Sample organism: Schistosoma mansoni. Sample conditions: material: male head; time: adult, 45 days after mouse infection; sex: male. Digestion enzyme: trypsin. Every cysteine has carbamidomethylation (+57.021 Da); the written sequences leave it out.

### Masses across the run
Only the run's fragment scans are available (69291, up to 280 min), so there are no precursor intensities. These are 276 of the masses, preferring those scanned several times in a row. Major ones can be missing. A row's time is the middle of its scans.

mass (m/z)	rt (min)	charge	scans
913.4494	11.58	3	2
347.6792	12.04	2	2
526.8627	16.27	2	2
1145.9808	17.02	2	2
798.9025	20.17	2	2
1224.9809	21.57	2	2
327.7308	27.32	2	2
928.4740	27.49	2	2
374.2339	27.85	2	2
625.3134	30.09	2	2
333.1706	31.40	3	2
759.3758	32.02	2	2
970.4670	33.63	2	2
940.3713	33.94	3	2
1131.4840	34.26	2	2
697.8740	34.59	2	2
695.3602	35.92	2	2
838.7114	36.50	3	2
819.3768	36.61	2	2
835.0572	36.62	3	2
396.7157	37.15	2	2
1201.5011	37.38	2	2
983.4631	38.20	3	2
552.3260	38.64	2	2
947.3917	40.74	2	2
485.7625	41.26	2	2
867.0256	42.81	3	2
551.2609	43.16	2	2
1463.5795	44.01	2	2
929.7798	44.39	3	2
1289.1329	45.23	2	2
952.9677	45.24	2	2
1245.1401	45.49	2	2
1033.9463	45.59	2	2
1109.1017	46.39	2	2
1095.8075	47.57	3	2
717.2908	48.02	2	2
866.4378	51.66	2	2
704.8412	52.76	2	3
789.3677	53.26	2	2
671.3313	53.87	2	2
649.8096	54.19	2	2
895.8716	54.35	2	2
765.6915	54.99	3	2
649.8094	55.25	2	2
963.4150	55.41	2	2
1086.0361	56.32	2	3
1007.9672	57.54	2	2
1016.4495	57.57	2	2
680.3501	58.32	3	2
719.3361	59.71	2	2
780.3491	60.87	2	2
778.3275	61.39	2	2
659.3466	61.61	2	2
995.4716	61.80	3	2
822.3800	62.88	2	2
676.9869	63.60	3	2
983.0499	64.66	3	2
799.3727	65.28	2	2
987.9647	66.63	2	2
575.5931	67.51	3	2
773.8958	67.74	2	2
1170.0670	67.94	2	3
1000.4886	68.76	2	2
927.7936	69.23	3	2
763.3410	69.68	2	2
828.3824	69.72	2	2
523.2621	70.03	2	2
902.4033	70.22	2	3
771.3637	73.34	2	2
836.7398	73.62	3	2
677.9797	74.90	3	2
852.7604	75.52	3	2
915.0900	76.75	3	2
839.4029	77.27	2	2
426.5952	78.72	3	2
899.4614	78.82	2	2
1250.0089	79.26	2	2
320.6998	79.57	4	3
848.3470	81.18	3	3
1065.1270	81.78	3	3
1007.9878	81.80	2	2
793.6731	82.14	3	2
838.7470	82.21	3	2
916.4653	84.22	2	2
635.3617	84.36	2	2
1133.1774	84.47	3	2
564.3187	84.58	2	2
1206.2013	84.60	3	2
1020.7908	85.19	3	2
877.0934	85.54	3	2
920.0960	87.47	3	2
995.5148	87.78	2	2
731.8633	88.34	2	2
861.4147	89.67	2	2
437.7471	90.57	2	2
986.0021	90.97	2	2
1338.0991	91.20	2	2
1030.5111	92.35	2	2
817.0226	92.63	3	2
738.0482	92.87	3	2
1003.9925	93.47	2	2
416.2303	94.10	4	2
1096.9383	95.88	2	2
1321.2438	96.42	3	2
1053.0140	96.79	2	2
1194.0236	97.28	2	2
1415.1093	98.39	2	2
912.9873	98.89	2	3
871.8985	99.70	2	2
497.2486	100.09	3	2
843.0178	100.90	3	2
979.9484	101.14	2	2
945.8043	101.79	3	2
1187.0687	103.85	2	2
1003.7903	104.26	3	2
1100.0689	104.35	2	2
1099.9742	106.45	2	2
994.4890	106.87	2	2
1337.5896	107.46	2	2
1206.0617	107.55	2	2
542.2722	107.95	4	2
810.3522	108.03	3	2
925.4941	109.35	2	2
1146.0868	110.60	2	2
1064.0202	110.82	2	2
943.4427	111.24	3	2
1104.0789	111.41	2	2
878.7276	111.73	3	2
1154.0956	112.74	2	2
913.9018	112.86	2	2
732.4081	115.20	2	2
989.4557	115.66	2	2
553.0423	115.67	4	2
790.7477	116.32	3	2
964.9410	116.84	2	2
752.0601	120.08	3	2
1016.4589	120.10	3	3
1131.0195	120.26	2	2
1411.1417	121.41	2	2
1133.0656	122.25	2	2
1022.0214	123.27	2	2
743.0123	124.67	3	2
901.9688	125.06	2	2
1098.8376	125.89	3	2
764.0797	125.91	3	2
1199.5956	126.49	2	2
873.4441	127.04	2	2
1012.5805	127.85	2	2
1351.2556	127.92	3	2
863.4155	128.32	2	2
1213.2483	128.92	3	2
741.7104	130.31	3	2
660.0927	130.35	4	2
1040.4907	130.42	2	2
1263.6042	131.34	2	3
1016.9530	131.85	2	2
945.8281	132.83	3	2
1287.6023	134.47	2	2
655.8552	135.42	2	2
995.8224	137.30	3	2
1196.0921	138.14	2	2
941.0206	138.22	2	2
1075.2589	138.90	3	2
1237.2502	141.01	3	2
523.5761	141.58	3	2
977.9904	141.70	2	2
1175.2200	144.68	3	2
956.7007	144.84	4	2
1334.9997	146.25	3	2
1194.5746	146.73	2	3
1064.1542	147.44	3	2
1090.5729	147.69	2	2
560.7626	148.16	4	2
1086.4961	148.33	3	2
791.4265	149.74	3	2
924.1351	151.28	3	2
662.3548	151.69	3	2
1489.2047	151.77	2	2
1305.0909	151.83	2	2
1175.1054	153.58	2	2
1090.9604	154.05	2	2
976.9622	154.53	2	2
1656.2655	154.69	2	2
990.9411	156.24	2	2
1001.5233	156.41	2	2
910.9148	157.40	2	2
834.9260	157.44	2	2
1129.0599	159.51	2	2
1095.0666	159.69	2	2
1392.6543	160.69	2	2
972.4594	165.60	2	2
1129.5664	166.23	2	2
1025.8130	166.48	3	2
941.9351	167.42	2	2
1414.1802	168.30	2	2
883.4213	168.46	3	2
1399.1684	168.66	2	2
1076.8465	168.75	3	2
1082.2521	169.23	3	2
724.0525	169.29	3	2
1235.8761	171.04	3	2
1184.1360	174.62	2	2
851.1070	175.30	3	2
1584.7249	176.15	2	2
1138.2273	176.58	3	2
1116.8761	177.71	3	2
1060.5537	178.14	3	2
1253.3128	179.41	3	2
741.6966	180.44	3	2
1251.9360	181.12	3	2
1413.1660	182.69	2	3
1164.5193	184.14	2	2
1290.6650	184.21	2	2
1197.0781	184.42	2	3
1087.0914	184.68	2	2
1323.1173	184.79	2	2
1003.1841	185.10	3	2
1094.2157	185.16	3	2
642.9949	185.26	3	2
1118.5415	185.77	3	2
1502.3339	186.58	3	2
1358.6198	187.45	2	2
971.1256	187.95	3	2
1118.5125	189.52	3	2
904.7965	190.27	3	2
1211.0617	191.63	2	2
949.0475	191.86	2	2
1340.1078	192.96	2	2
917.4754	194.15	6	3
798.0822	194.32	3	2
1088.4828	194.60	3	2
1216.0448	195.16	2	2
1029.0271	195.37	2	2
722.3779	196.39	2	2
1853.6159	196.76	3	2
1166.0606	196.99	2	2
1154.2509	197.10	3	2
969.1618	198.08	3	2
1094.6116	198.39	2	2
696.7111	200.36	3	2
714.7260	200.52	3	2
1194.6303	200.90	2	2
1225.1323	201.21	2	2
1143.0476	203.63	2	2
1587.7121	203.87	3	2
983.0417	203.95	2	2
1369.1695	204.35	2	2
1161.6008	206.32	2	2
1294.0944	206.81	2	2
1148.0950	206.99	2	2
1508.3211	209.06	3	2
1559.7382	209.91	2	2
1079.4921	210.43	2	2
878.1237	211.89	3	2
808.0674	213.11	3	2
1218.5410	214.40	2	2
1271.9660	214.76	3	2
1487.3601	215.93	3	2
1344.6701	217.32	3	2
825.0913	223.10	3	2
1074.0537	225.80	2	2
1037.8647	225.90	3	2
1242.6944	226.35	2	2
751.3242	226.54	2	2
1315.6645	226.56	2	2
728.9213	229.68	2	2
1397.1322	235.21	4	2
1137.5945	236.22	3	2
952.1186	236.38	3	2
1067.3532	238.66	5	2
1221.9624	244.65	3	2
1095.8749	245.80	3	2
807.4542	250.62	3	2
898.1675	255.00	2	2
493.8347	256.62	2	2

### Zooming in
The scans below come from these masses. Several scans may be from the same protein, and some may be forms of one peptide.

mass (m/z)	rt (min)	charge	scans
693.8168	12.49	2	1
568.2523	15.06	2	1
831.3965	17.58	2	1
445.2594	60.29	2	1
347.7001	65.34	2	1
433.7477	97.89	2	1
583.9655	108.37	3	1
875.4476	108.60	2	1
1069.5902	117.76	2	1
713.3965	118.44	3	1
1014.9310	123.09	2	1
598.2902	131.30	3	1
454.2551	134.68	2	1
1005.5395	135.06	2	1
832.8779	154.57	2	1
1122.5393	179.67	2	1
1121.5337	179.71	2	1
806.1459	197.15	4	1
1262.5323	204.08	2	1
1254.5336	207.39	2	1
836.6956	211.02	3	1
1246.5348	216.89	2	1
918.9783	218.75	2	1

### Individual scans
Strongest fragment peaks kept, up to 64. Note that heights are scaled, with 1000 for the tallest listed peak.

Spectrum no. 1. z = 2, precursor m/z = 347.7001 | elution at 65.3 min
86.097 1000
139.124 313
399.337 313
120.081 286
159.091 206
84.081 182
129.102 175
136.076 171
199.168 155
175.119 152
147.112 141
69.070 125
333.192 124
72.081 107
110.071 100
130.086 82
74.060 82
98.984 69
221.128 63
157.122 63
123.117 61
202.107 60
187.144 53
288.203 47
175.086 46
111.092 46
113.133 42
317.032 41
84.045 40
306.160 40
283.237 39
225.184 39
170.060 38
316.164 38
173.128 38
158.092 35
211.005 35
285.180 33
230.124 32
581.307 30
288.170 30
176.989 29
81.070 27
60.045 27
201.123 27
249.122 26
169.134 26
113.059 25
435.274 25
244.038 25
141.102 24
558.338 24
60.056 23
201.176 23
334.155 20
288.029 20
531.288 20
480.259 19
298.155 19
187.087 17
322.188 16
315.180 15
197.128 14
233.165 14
Candidate: unassigned

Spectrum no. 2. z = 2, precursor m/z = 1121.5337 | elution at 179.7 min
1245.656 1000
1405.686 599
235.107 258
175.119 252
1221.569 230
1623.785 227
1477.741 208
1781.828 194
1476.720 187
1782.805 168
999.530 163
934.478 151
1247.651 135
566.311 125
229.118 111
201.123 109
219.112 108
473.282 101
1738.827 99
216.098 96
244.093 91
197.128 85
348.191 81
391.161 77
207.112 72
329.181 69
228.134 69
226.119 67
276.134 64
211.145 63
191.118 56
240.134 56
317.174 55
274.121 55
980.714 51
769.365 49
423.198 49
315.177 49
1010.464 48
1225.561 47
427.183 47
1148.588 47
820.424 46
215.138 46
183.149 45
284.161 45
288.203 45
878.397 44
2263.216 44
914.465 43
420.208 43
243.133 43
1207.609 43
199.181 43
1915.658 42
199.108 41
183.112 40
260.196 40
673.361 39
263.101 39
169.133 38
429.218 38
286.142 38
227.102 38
Candidate: FAGDLDFACPTLNFAEQVAR, 99%
From: Family S9 non-peptidase homologue (S09 family) (A0A3Q0KMM5)
Marked peaks: 175.12 is y1, 473.28 is y4, 673.36 is y6, 820.42 is y7, 934.48 is y8, 1245.66 is y11, 1405.69 is y12, 1476.72 is y13, 1623.79 is y14, 1738.83 is y15, 219.11 is b2, 276.13 is b3, 391.16 is b4, 191.12 is a2, 197.13 is int. TL-H2O, 199.11 is int. PT, 201.12 is int. DL-CO, 215.14 is int. TL, 228.13 is int. LN, 229.12 is int. DL, 235.11 is int. DF-CO, 244.09 is int. AGD, 263.10 is int. DF, 329.18 is int. TLN

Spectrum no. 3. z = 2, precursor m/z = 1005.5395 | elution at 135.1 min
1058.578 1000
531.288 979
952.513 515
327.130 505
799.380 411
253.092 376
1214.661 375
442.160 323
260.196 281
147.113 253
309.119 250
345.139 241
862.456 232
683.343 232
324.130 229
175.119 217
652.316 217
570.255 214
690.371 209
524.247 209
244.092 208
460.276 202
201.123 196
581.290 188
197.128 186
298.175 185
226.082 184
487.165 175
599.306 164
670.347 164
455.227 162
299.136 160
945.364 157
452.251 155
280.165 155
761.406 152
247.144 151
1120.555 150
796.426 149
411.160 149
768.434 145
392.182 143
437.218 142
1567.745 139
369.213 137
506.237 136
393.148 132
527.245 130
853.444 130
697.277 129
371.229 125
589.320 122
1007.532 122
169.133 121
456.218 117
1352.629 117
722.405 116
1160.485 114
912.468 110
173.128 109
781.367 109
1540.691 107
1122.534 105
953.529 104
Candidate: KYYDLLGVPVTATEAEIK, 99%
From: Putative hsp40, subfamily A, members 1,2,4 (G4V805)
Marked peaks: 147.11 is y1, 260.20 is y2, 460.28 is y4, 589.32 is y5, 690.37 is y6, 761.41 is y7, 862.46 is y8, 1058.58 is y10, 1214.66 is y12, 455.23 is b3, 570.26 is b4, 683.34 is b5, 796.43 is b6, 853.44 is b7, 952.51 is b8, 371.23 is y3-H2O, 437.22 is b3-H2O, 768.43 is a6, 280.17 is int. PVT-H2O, 298.18 is int. PVT, 369.21 is int. PVTA, 392.18 is int. YDL, 442.16 is int. YYD, 599.31 is int. PVTATE

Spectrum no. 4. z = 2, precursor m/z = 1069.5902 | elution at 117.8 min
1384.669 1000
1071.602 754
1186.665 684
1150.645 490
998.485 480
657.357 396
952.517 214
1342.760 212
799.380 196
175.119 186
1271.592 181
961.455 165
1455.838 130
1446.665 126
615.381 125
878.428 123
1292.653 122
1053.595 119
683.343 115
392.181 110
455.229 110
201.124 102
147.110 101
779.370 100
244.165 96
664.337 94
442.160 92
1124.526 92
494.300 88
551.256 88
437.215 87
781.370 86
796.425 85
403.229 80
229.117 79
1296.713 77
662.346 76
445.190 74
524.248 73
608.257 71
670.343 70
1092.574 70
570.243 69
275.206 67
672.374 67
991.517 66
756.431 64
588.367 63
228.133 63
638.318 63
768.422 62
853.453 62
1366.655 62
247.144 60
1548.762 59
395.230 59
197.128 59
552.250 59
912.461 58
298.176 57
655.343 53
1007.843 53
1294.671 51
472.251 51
Against scan 3, this peptide measures about 128.10 Da heavier. Recurring here: scan 3's b3, b5, b6, b7, b8 and y1. Moved by the same mass: that scan's y4 to 588.37 (y5 here), y10 to 1186.67 (y11 here), y12 to 1342.76 (y13 here).
Candidate: KYYDLLGVPVTATEAEIKK, 90%
From: Putative hsp40, subfamily A, members 1,2,4 (G4V805)
Marked peaks: 147.11 is y1, 275.21 is y2, 588.37 is y5, 1186.67 is y11, 1342.76 is y13, 1455.84 is y14, 455.23 is b3, 683.34 is b5, 796.43 is b6, 853.45 is b7, 952.52 is b8, 1071.60 is y10-H2O, 437.22 is b3-H2O, 552.25 is b4-H2O, 655.34 is a5, 298.18 is int. PVT, 392.18 is int. YDL, 442.16 is int. YYD

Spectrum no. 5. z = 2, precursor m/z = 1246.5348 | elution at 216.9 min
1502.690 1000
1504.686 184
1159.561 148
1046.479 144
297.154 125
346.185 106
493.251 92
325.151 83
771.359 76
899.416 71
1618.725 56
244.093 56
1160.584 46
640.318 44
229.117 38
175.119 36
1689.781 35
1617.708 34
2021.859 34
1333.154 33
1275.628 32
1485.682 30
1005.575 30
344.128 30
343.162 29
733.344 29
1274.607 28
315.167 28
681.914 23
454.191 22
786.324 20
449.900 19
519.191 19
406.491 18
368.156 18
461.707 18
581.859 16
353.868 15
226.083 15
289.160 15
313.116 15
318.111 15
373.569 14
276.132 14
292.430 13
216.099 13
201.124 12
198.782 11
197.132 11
Candidate: EGGVESGGMADPMDIFQMFFGGGR, 99%
From: Putative hsp40, subfamily A, members 1,2,4 (G4V805)
Marked peaks: 175.12 is y1, 289.16 is y3, 346.19 is y4, 493.25 is y5, 640.32 is y6, 771.36 is y7, 899.42 is y8, 1046.48 is y9, 1159.56 is y10, 1274.61 is y11, 1502.69 is y13, 1617.71 is y14, 244.09 is b3, 343.16 is b4, 1485.68 is y13-NH3, 226.08 is b3-H2O, 325.15 is b4-H2O, 454.19 is b5-H2O, 216.10 is a3, 315.17 is a4, 201.12 is int. VE-CO, 229.12 is int. VE, 276.13 is int. FQ, 318.11 is int. MAD, 344.13 is int. DPM, 1618.73 is y14 isotope

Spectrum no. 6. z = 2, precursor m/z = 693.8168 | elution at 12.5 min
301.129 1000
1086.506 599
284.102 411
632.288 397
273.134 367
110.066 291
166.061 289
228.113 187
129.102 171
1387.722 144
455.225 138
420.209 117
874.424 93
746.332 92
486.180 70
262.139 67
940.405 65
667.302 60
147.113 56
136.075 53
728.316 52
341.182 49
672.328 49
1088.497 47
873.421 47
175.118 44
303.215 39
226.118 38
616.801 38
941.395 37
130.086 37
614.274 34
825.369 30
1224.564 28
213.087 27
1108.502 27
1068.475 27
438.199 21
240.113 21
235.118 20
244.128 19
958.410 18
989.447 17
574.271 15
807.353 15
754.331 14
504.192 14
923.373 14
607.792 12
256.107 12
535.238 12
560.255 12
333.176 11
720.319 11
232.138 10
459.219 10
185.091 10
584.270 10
Candidate: YHPDKNPDSADK, 99%
From: Putative hsp40, subfamily A, members 1,2,4 (G4V805)
Marked peaks: 147.11 is y1, 262.14 is y2, 333.18 is y3, 420.21 is y4, 535.24 is y5, 632.29 is y6, 746.33 is y7, 874.42 is y8, 989.45 is y9, 1086.51 is y10, 301.13 is b2, 129.10 is y1-H2O, 130.09 is y1-NH3, 244.13 is y2-H2O, 614.27 is y6-H2O, 728.32 is y7-H2O, 273.13 is a2, 185.09 is int. PD-CO, 213.09 is int. PD, 235.12 is int. HP, 341.18 is int. PDK, 455.23 is int. PDKN, 486.18 is int. PDSAD, 667.30 is int. PDKNPD, 136.08 is Imm-Y

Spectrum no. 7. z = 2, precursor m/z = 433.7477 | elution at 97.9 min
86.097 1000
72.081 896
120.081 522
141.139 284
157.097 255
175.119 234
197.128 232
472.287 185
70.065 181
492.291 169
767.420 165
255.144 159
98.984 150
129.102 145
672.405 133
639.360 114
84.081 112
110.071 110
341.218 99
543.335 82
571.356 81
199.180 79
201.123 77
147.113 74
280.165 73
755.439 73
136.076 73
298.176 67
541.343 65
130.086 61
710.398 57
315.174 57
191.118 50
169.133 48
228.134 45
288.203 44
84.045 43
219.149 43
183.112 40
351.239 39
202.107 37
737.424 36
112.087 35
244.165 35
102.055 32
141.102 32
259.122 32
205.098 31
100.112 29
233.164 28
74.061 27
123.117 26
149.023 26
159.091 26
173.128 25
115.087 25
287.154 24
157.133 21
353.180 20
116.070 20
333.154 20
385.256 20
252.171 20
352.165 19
Candidate: VGAFGFLR, 99%
From: Family S9 non-peptidase homologue (S09 family) (A0A3Q0KMM5)
Marked peaks: 175.12 is y1, 288.20 is y2, 492.29 is y4, 639.36 is y5, 710.40 is y6, 767.42 is y7, 157.10 is b2, 228.13 is b3, 129.10 is a2, 205.10 is int. FG, 333.15 is int. GAFG, 352.17 is int. FGF, 72.08 is Imm-V, 86.10 is Imm-L/I, 112.09 is Imm-R-NH3, 120.08 is Imm-F

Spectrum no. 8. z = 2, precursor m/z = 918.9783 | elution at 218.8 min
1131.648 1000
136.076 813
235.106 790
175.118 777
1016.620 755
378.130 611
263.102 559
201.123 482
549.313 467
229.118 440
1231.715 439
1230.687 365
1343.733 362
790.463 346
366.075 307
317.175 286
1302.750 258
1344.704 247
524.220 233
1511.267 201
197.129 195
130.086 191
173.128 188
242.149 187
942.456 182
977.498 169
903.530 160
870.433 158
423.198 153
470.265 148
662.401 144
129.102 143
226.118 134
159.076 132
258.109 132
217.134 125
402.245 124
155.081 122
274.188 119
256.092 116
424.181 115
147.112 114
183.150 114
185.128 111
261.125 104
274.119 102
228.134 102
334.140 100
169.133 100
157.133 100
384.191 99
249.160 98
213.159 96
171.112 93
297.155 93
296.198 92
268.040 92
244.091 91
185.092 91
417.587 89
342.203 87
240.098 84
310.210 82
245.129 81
Candidate: DFDASAVDLIQLFLNR, 99%
From: Exonuclease domain-containing protein (A0A3Q0KPC4)
Marked peaks: 175.12 is y1, 402.25 is y3, 549.31 is y4, 662.40 is y5, 790.46 is y6, 903.53 is y7, 1016.62 is y8, 1131.65 is y9, 263.10 is b2, 378.13 is b3, 235.11 is a2, 334.14 is int. FDA, 342.20 is int. DLI

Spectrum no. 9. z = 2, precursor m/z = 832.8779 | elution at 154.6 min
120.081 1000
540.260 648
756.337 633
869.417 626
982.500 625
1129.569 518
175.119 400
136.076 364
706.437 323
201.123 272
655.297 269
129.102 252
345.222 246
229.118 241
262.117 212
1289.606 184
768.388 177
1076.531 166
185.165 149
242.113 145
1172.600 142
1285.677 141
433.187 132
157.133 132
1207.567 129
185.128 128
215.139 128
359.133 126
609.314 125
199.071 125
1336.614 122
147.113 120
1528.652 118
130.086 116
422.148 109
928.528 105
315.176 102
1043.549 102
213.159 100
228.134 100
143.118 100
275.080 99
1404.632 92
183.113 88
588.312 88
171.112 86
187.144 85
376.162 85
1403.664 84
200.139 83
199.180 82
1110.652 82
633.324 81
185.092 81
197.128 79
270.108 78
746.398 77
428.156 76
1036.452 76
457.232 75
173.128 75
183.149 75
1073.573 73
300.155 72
Candidate: FNNCFLITDSMFR, 99%
From: Nuclear transport factor 2 (Q15ES0)
Marked peaks: 175.12 is y1, 540.26 is y4, 655.30 is y5, 756.34 is y6, 869.42 is y7, 982.50 is y8, 1129.57 is y9, 1289.61 is y10, 1403.66 is y11, 262.12 is b2, 376.16 is b3, 359.13 is b3-NH3, 187.14 is int. IT-CO, 197.13 is int. IT-H2O, 215.14 is int. IT, 275.08 is int. NC, 422.15 is int. NCF, 120.08 is Imm-F

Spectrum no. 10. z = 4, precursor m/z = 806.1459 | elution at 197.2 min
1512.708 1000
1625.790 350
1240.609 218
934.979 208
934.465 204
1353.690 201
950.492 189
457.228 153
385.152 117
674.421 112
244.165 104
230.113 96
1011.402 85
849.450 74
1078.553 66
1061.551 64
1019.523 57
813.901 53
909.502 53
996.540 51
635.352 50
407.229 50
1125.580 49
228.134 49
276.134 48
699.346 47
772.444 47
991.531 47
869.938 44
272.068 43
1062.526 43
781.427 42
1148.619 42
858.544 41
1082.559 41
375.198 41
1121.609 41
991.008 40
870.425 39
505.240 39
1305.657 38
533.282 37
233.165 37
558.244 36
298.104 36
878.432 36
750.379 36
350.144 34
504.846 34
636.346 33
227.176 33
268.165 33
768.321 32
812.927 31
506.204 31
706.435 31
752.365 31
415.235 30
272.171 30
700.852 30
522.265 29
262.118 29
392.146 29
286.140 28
Candidate: EGEEIADFYWITATQ(+0.98)ILDESHMRPGLAK, 75%; EGEEIADFYWITATQILDESHMRPGLAK isolated at M+1, 15%
Either deamidation, or the instrument picked a heavier isotope.
From: Family S9 non-peptidase homologue (S09 family) (A0A3Q0KMM5)
Marked peaks for the first candidate: 772.44 is y7, 909.50 is y8, 996.54 is y9, 1125.58 is y10, 1240.61 is y11, 1353.69 is y12, 934.98 is y17 2+, 991.53 is y18 2+, 558.24 is b5, 298.10 is b3-H2O

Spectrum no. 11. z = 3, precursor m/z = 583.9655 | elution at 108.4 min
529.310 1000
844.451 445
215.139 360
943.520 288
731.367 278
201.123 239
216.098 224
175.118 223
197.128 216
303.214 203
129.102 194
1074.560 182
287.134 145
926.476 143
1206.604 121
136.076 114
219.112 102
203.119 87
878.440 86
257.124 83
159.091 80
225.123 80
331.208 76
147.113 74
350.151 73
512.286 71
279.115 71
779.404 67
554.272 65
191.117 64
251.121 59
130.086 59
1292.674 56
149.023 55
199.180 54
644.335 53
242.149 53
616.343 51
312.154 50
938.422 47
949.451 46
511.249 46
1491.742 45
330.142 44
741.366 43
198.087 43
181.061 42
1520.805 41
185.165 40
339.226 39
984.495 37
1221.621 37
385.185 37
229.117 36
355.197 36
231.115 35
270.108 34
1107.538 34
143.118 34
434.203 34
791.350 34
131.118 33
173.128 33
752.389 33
Candidate: EISQAFMVLSDPEKR, 99%
From: Putative hsp40, subfamily A, members 1,2,4 (G4V805)
Marked peaks: 175.12 is y1, 303.21 is y2, 529.31 is y4, 644.34 is y5, 731.37 is y6, 844.45 is y7, 943.52 is y8, 1074.56 is y9, 1221.62 is y10, 1292.67 is y11, 512.29 is y4-NH3, 225.12 is b2-H2O, 312.15 is b3-H2O, 511.25 is b5-H2O, 215.14 is a2, 173.13 is int. IS-CO, 191.12 is int. AF-CO, 198.09 is int. SQ-H2O, 201.12 is int. IS, 203.12 is int. MV-CO, 216.10 is int. SQ, 219.11 is int. AF, 231.12 is int. MV, 251.12 is int. FM-CO, 279.12 is int. FM, 287.13 is int. SQA, 350.15 is int. AFM, 355.20 is int. PEK, 434.20 is int. SQAF

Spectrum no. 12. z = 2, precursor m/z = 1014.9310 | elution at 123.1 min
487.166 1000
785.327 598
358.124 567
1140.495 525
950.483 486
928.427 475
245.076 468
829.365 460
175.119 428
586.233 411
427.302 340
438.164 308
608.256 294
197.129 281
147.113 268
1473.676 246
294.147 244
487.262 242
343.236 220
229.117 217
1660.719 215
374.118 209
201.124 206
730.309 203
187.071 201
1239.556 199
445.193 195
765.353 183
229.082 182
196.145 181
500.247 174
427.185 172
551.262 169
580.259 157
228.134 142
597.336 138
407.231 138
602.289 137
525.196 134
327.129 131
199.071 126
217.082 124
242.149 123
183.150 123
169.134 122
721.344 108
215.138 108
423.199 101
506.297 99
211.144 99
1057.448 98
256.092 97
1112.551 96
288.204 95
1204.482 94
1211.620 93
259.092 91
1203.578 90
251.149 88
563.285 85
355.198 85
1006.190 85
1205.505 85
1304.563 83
Candidate: QIGESFVM(+15.99)EYYDTM(+15.99)QR, 90%
From: Nuclear transport factor 2 (Q15ES0)
Marked peaks: 175.12 is y1, 551.26 is y4, 829.37 is y6, 242.15 is b2, 487.26 is y4-CH4SO, 602.29 is y5-CH4SO, 765.35 is y6-CH4SO

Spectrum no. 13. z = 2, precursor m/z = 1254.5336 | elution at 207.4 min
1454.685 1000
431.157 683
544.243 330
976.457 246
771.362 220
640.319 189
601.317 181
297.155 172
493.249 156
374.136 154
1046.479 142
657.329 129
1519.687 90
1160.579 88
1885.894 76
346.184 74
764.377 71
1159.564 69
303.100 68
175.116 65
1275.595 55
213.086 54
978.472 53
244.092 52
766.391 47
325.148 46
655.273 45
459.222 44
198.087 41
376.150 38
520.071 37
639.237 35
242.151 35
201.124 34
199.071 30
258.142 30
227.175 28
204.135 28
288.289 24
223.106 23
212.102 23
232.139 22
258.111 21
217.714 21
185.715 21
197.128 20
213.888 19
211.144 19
Candidate: EGGVESGGMADPM(+15.99)DIFQMFFGGGR, 45%; EGGVESGGM(+15.99)ADPMDIFQMFFGGGR, 40%
The fragments leave the site open.
From: Putative hsp40, subfamily A, members 1,2,4 (G4V805)
Marked peaks for the first candidate: 175.12 is y1, 232.14 is y2, 346.18 is y4, 493.25 is y5, 640.32 is y6, 771.36 is y7, 1046.48 is y9, 1159.56 is y10, 244.09 is b3, 1454.69 is y13-CH4SO, 325.15 is b4-H2O, 655.27 is b8-H2O, 376.15 is int. M(+15.99)DI, 431.16 is int. ADPM(+15.99)

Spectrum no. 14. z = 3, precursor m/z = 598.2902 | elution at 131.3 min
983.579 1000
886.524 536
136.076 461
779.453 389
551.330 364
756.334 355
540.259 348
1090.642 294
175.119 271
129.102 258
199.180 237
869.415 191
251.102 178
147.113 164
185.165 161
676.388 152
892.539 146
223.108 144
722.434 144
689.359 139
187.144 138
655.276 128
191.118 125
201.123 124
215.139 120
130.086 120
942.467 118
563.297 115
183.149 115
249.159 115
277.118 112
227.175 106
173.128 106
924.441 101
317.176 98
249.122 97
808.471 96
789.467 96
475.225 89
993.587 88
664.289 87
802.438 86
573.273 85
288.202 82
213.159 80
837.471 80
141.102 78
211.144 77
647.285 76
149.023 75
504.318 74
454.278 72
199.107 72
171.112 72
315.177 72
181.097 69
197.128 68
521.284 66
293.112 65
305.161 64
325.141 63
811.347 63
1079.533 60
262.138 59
Against scan 9, this peptide measures about 128.11 Da heavier. Recurring here: scan 9's y1, y4, y6 and y7.
Candidate: KFNNCFLITDSMFR, 99%
From: Nuclear transport factor 2 (Q15ES0)
Marked peaks: 175.12 is y1, 540.26 is y4, 655.28 is y5, 756.33 is y6, 869.42 is y7, 664.29 is b5, 811.35 is b6, 924.44 is b7, 305.16 is y2-NH3

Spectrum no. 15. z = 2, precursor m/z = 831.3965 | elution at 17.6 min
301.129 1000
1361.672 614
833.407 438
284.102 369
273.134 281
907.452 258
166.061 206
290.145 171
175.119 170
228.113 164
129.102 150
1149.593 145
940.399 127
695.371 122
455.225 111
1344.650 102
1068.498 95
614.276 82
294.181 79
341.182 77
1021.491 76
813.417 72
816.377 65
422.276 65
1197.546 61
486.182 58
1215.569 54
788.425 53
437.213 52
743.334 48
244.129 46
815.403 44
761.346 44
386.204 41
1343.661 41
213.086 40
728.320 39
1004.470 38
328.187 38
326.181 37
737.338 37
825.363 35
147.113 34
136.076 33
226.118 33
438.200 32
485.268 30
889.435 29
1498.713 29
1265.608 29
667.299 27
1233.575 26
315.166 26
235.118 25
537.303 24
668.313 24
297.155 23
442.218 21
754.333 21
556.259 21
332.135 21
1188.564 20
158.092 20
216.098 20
Relative to scan 6, this peptide measures about 275.16 Da heavier. Recurring here: scan 6's b2 and y1. Moved by the same mass: scan 6's y2 to 537.30 (y4 here), y4 to 695.37 (y6 here), y6 to 907.45 (y8 here), y7 to 1021.49 (y9 here), y8 to 1149.59 (y10 here).
Candidate: YHPDKNPDSADKFK, 99%
From: Putative hsp40, subfamily A, members 1,2,4 (G4V805)
Marked peaks: 147.11 is y1, 294.18 is y2, 422.28 is y3, 537.30 is y4, 695.37 is y6, 907.45 is y8, 1021.49 is y9, 1149.59 is y10, 1361.67 is y12, 1498.71 is y13, 301.13 is b2, 129.10 is y1-H2O, 889.44 is y8-H2O, 1004.47 is y9-NH3, 1343.66 is y12-H2O, 1344.65 is y12-NH3, 737.34 is b6-H2O, 273.13 is a2, 213.09 is int. PD, 235.12 is int. HP, 244.13 is int. DK, 315.17 is int. ADK, 341.18 is int. PDK, 455.23 is int. PDKN, 486.18 is int. PDSAD, 614.28 is int. PDSADK, 136.08 is Imm-Y

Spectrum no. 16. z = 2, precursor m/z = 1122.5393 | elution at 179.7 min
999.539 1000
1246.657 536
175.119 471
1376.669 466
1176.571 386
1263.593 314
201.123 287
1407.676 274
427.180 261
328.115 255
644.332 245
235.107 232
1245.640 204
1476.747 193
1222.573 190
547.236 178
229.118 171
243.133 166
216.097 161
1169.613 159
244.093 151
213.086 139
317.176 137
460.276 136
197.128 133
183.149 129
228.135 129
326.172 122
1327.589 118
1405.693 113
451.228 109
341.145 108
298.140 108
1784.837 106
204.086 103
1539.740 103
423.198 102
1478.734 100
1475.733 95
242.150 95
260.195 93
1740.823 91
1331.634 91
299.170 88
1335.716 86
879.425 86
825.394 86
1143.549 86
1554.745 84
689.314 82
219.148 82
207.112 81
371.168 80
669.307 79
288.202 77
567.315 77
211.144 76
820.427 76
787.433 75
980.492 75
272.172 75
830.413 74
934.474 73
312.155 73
Candidate: FAGDLDFACPTLNFAEQVAR isolated at M+2, 80%
From: Family S9 non-peptidase homologue (S09 family) (A0A3Q0KMM5), if the peptide is right
Marked peaks: 175.12 is y1, 820.43 is y7, 934.47 is y8, 1245.64 is y11, 1405.69 is y12, 1476.75 is y13

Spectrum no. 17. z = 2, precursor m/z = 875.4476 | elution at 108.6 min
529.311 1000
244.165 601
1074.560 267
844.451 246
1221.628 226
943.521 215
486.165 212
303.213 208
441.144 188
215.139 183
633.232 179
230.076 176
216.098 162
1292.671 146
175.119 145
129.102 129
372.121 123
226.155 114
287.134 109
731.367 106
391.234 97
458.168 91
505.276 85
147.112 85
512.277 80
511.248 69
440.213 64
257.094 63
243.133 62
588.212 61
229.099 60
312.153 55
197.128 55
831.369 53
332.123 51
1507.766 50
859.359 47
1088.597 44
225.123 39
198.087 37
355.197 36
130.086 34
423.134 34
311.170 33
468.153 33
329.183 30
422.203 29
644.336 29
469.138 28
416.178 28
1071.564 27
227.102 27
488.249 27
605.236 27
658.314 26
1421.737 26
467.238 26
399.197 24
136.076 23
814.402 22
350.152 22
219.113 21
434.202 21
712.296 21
The same neutral mass as scan 11, at another charge and at about the same time. Recurring here: that scan's y4, y5, y6, y7, y8, y9, y10 and y11.
Candidate: EISQAFMVLSDPEKR, 99%
From: Putative hsp40, subfamily A, members 1,2,4 (G4V805)
Marked peaks: 175.12 is y1, 303.21 is y2, 529.31 is y4, 644.34 is y5, 731.37 is y6, 844.45 is y7, 943.52 is y8, 1074.56 is y9, 1221.63 is y10, 1292.67 is y11, 1507.77 is y13, 243.13 is b2, 512.28 is y4-NH3, 225.12 is b2-H2O, 312.15 is b3-H2O, 440.21 is b4-H2O, 511.25 is b5-H2O, 658.31 is b6-H2O, 215.14 is a2, 198.09 is int. SQ-H2O, 216.10 is int. SQ, 219.11 is int. AF, 227.10 is int. PE, 287.13 is int. SQA, 311.17 is int. ISQ-H2O, 329.18 is int. ISQ, 350.15 is int. AFM, 355.20 is int. PEK, 434.20 is int. SQAF

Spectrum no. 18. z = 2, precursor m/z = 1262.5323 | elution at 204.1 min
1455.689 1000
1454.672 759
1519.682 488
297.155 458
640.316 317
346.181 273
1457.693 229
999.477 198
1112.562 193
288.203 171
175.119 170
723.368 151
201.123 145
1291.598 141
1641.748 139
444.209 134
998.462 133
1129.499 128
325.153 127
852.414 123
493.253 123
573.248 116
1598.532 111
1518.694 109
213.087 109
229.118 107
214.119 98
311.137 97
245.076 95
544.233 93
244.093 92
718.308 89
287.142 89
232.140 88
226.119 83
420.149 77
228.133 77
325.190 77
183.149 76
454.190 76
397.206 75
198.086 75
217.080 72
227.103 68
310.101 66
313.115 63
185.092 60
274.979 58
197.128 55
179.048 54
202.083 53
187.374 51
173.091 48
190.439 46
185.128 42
Candidate: EGGVESGGM(+15.99)ADPM(+15.99)DIFQMFFGGGR, 45%; EGGVESGGM(+15.99)ADPMDIFQM(+15.99)FFGGGR, 40%
The fragments leave the site open.
From: Putative hsp40, subfamily A, members 1,2,4 (G4V805)
Marked peaks for the first candidate: 175.12 is y1, 232.14 is y2, 346.18 is y4, 493.25 is y5, 640.32 is y6, 1518.69 is y13, 244.09 is b3, 325.15 is b4-H2O, 454.19 is b5-H2O

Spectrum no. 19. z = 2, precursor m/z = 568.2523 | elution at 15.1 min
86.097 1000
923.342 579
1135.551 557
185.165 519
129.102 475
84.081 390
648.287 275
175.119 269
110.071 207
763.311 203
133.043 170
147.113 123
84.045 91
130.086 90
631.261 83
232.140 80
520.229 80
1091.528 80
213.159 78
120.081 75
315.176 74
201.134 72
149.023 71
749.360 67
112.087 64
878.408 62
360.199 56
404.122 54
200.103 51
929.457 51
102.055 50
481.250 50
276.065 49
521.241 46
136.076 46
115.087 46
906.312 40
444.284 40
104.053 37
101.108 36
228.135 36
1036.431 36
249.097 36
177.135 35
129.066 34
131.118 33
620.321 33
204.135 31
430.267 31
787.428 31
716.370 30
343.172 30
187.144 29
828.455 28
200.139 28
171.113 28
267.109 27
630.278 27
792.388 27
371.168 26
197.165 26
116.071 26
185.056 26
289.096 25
Candidate: VICDQCQGR, 99%
From: Putative hsp40, subfamily A, members 1,2,4 (G4V805)
Marked peaks: 175.12 is y1, 232.14 is y2, 360.20 is y3, 520.23 is y4, 648.29 is y5, 763.31 is y6, 923.34 is y7, 1036.43 is y8, 213.16 is b2, 343.17 is y3-NH3, 631.26 is y5-NH3, 906.31 is y7-NH3, 185.17 is a2, 276.07 is int. CD, 289.10 is int. QC, 404.12 is int. CDQ, 84.05 is Imm-Q-NH3, 86.10 is Imm-L/I, 112.09 is Imm-R-NH3, 133.04 is Imm-C(cam)

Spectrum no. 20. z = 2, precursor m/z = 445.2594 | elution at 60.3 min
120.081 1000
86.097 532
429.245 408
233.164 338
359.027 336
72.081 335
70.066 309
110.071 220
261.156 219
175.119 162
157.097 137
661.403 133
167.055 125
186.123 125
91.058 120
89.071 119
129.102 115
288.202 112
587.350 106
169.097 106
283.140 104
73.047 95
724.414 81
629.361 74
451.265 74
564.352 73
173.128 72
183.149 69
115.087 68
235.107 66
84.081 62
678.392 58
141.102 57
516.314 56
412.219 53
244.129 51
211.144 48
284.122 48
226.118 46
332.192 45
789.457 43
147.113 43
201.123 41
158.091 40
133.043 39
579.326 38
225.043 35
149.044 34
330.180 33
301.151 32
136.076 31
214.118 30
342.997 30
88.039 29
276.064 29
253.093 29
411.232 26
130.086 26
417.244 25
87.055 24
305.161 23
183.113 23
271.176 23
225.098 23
Candidate: FLSLPANK, 99%
From: Nuclear transport factor 2 (Q15ES0)
Marked peaks: 147.11 is y1, 332.19 is y3, 429.25 is y4, 261.16 is b2, 629.36 is b6, 129.10 is y1-H2O, 130.09 is y1-NH3, 244.13 is y2-NH3, 411.23 is y4-H2O, 412.22 is y4-NH3, 330.18 is b3-H2O, 233.16 is a2, 141.10 is int. PA-CO, 169.10 is int. PA, 173.13 is int. LS-CO, 183.11 is int. LS-H2O, 183.15 is int. LP-CO, 201.12 is int. LS, 211.14 is int. LP, 283.14 is int. PAN, 70.07 is Imm-P, 84.08 is Imm-K-NH3, 86.10 is Imm-L/I, 87.06 is Imm-N, 120.08 is Imm-F

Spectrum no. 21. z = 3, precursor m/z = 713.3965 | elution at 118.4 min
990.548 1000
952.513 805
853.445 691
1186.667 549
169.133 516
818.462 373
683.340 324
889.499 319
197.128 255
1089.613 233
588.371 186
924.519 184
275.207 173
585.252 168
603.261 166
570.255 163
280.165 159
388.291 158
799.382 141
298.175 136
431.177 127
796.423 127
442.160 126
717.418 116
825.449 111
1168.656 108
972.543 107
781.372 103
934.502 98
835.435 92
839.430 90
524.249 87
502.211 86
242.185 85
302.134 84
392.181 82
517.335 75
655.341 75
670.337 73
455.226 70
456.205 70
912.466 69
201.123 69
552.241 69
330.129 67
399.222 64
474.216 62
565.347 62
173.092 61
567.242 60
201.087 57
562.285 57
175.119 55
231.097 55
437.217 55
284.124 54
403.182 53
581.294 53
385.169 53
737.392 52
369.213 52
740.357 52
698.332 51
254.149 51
Same neutral mass as scan 4, in a different charge state. Shared peaks include scan 4's b3, b5, b6, b7, b8, y2, y5 and y11.
Candidate: KYYDLLGVPVTATEAEIKK, 99%
From: Putative hsp40, subfamily A, members 1,2,4 (G4V805)
Marked peaks: 275.21 is y2, 388.29 is y3, 517.34 is y4, 588.37 is y5, 717.42 is y6, 818.46 is y7, 889.50 is y8, 990.55 is y9, 1089.61 is y10, 1186.67 is y11, 455.23 is b3, 570.26 is b4, 683.34 is b5, 796.42 is b6, 853.45 is b7, 952.51 is b8, 972.54 is y9-H2O, 1168.66 is y11-H2O, 437.22 is b3-H2O, 552.24 is b4-H2O, 835.44 is b7-H2O, 934.50 is b8-H2O, 655.34 is a5, 825.45 is a7, 924.52 is a8, 169.13 is int. VP-CO, 173.09 is int. TA, 197.13 is int. VP, 201.09 is int. EA, 201.12 is int. VT, 231.10 is int. TE, 242.19 is int. IK, 254.15 is int. GVP, 280.17 is int. PVT-H2O, 284.12 is int. ATE-H2O, 298.18 is int. PVT, 302.13 is int. ATE, 330.13 is int. EAE, 369.21 is int. PVTA, 392.18 is int. YDL, 399.22 is int. DLLG, 403.18 is int. TATE, 431.18 is int. TEAE, 442.16 is int. YYD

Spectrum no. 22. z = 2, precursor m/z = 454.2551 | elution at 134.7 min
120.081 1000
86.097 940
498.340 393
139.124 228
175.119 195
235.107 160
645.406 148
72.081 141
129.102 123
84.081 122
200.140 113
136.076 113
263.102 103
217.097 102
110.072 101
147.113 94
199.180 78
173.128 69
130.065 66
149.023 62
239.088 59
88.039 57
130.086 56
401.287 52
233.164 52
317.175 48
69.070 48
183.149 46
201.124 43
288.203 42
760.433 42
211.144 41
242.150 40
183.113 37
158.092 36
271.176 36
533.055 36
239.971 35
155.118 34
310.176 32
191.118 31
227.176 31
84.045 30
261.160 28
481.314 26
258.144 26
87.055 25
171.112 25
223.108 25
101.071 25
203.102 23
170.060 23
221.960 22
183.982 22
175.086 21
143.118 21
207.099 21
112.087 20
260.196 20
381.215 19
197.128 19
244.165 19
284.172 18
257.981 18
Candidate: FDFPLLR, 99%
From: Exonuclease domain-containing protein (A0A3Q0KPC4)
Marked peaks: 175.12 is y1, 288.20 is y2, 401.29 is y3, 498.34 is y4, 645.41 is y5, 760.43 is y6, 263.10 is b2, 158.09 is y1-NH3, 271.18 is y2-NH3, 481.31 is y4-NH3, 235.11 is a2, 183.15 is int. PL-CO, 199.18 is int. LL-CO, 211.14 is int. PL, 227.18 is int. LL, 86.10 is Imm-L/I, 88.04 is Imm-D, 112.09 is Imm-R-NH3, 120.08 is Imm-F

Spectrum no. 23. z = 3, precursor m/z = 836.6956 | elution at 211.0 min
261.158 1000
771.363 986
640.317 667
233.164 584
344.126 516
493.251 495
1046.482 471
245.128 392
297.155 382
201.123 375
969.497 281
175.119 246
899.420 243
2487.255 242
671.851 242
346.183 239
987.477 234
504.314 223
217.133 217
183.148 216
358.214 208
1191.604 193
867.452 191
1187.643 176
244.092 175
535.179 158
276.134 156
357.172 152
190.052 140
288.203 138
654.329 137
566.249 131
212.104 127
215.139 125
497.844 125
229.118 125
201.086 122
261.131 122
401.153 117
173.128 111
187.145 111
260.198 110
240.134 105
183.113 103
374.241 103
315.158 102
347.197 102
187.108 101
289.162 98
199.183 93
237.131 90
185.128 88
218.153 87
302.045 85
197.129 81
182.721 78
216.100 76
Relative to scan 5, this peptide measures about 16.01 Da heavier. Shared peaks include scan 5's y1, y3, y4, y5, y6, y7, y8 and y9.
Candidate: EGGVESGGMADPM(+15.99)DIFQMFFGGGR, 55%; EGGVESGGM(+15.99)ADPMDIFQMFFGGGR, 35%
The fragments leave the site open.
From: Putative hsp40, subfamily A, members 1,2,4 (G4V805)
Marked peaks for the first candidate: 175.12 is y1, 289.16 is y3, 346.18 is y4, 493.25 is y5, 640.32 is y6, 771.36 is y7, 899.42 is y8, 1046.48 is y9, 244.09 is b3, 216.10 is a3

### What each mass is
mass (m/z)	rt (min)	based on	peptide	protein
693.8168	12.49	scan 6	YHPDKNPDSADK	Putative hsp40, subfamily A, members 1,2,4 (G4V805)
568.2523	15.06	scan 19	VICDQCQGR	Putative hsp40, subfamily A, members 1,2,4 (G4V805)
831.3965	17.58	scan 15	YHPDKNPDSADKFK	Putative hsp40, subfamily A, members 1,2,4 (G4V805)
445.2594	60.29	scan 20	FLSLPANK	Nuclear transport factor 2 (Q15ES0)
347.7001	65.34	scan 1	unknown	-
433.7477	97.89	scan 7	VGAFGFLR	Family S9 non-peptidase homologue (S09 family) (A0A3Q0KMM5)
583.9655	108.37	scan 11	EISQAFMVLSDPEKR	Putative hsp40, subfamily A, members 1,2,4 (G4V805)
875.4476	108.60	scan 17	EISQAFMVLSDPEKR	Putative hsp40, subfamily A, members 1,2,4 (G4V805)
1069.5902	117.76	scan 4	KYYDLLGVPVTATEAEIKK	Putative hsp40, subfamily A, members 1,2,4 (G4V805)
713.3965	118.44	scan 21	KYYDLLGVPVTATEAEIKK	Putative hsp40, subfamily A, members 1,2,4 (G4V805)
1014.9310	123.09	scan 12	QIGESFVM(+15.99)EYYDTM(+15.99)QR	Nuclear transport factor 2 (Q15ES0)
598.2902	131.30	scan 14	KFNNCFLITDSMFR	Nuclear transport factor 2 (Q15ES0)
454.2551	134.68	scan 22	FDFPLLR	Exonuclease domain-containing protein (A0A3Q0KPC4)
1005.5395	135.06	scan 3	KYYDLLGVPVTATEAEIK	Putative hsp40, subfamily A, members 1,2,4 (G4V805)
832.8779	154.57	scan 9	FNNCFLITDSMFR	Nuclear transport factor 2 (Q15ES0)
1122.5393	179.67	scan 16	FAGDLDFACPTLNFAEQVAR isolated at M+2 (uncertain)	Family S9 non-peptidase homologue (S09 family) (A0A3Q0KMM5), if the peptide is right
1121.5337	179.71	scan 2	FAGDLDFACPTLNFAEQVAR	Family S9 non-peptidase homologue (S09 family) (A0A3Q0KMM5)
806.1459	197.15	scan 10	EGEEIADFYWITATQ(+0.98)ILDESHMRPGLAK (uncertain)	Family S9 non-peptidase homologue (S09 family) (A0A3Q0KMM5)
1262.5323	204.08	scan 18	EGGVESGGM(+15.99)ADPM(+15.99)DIFQMFFGGGR (site uncertain)	Putative hsp40, subfamily A, members 1,2,4 (G4V805)
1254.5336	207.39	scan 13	EGGVESGGMADPM(+15.99)DIFQMFFGGGR (site uncertain)	Putative hsp40, subfamily A, members 1,2,4 (G4V805)
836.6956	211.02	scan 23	EGGVESGGMADPM(+15.99)DIFQMFFGGGR (site uncertain)	Putative hsp40, subfamily A, members 1,2,4 (G4V805)
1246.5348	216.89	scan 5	EGGVESGGMADPMDIFQMFFGGGR	Putative hsp40, subfamily A, members 1,2,4 (G4V805)
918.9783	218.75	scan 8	DFDASAVDLIQLFLNR	Exonuclease domain-containing protein (A0A3Q0KPC4)

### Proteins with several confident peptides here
- Scans 2, 7 and 10: 3 peptides of Family S9 non-peptidase homologue (S09 family) (A0A3Q0KMM5). These scans cover residues 183-190, 441-468 and 506-525 of its 694 residues. Scan 16 may belong here too.
- Scans 3, 4, 5, 6, 11, 13, 15, 17, 18, 19, 21 and 23: 7 peptides of Putative hsp40, subfamily A, members 1,2,4 (G4V805). These scans cover residues 6-24, 33-61, 74-97 and 132-140 of its 401 residues.
- Scans 8 and 22: 2 peptides of Exonuclease domain-containing protein (A0A3Q0KPC4). These scans cover residues 93-108 and 123-129 of its 302 residues.
- Scans 9, 12, 14 and 20: 4 peptides of Nuclear transport factor 2 (Q15ES0). These scans cover residues 13-28, 60-67 and 110-123 of its 129 residues.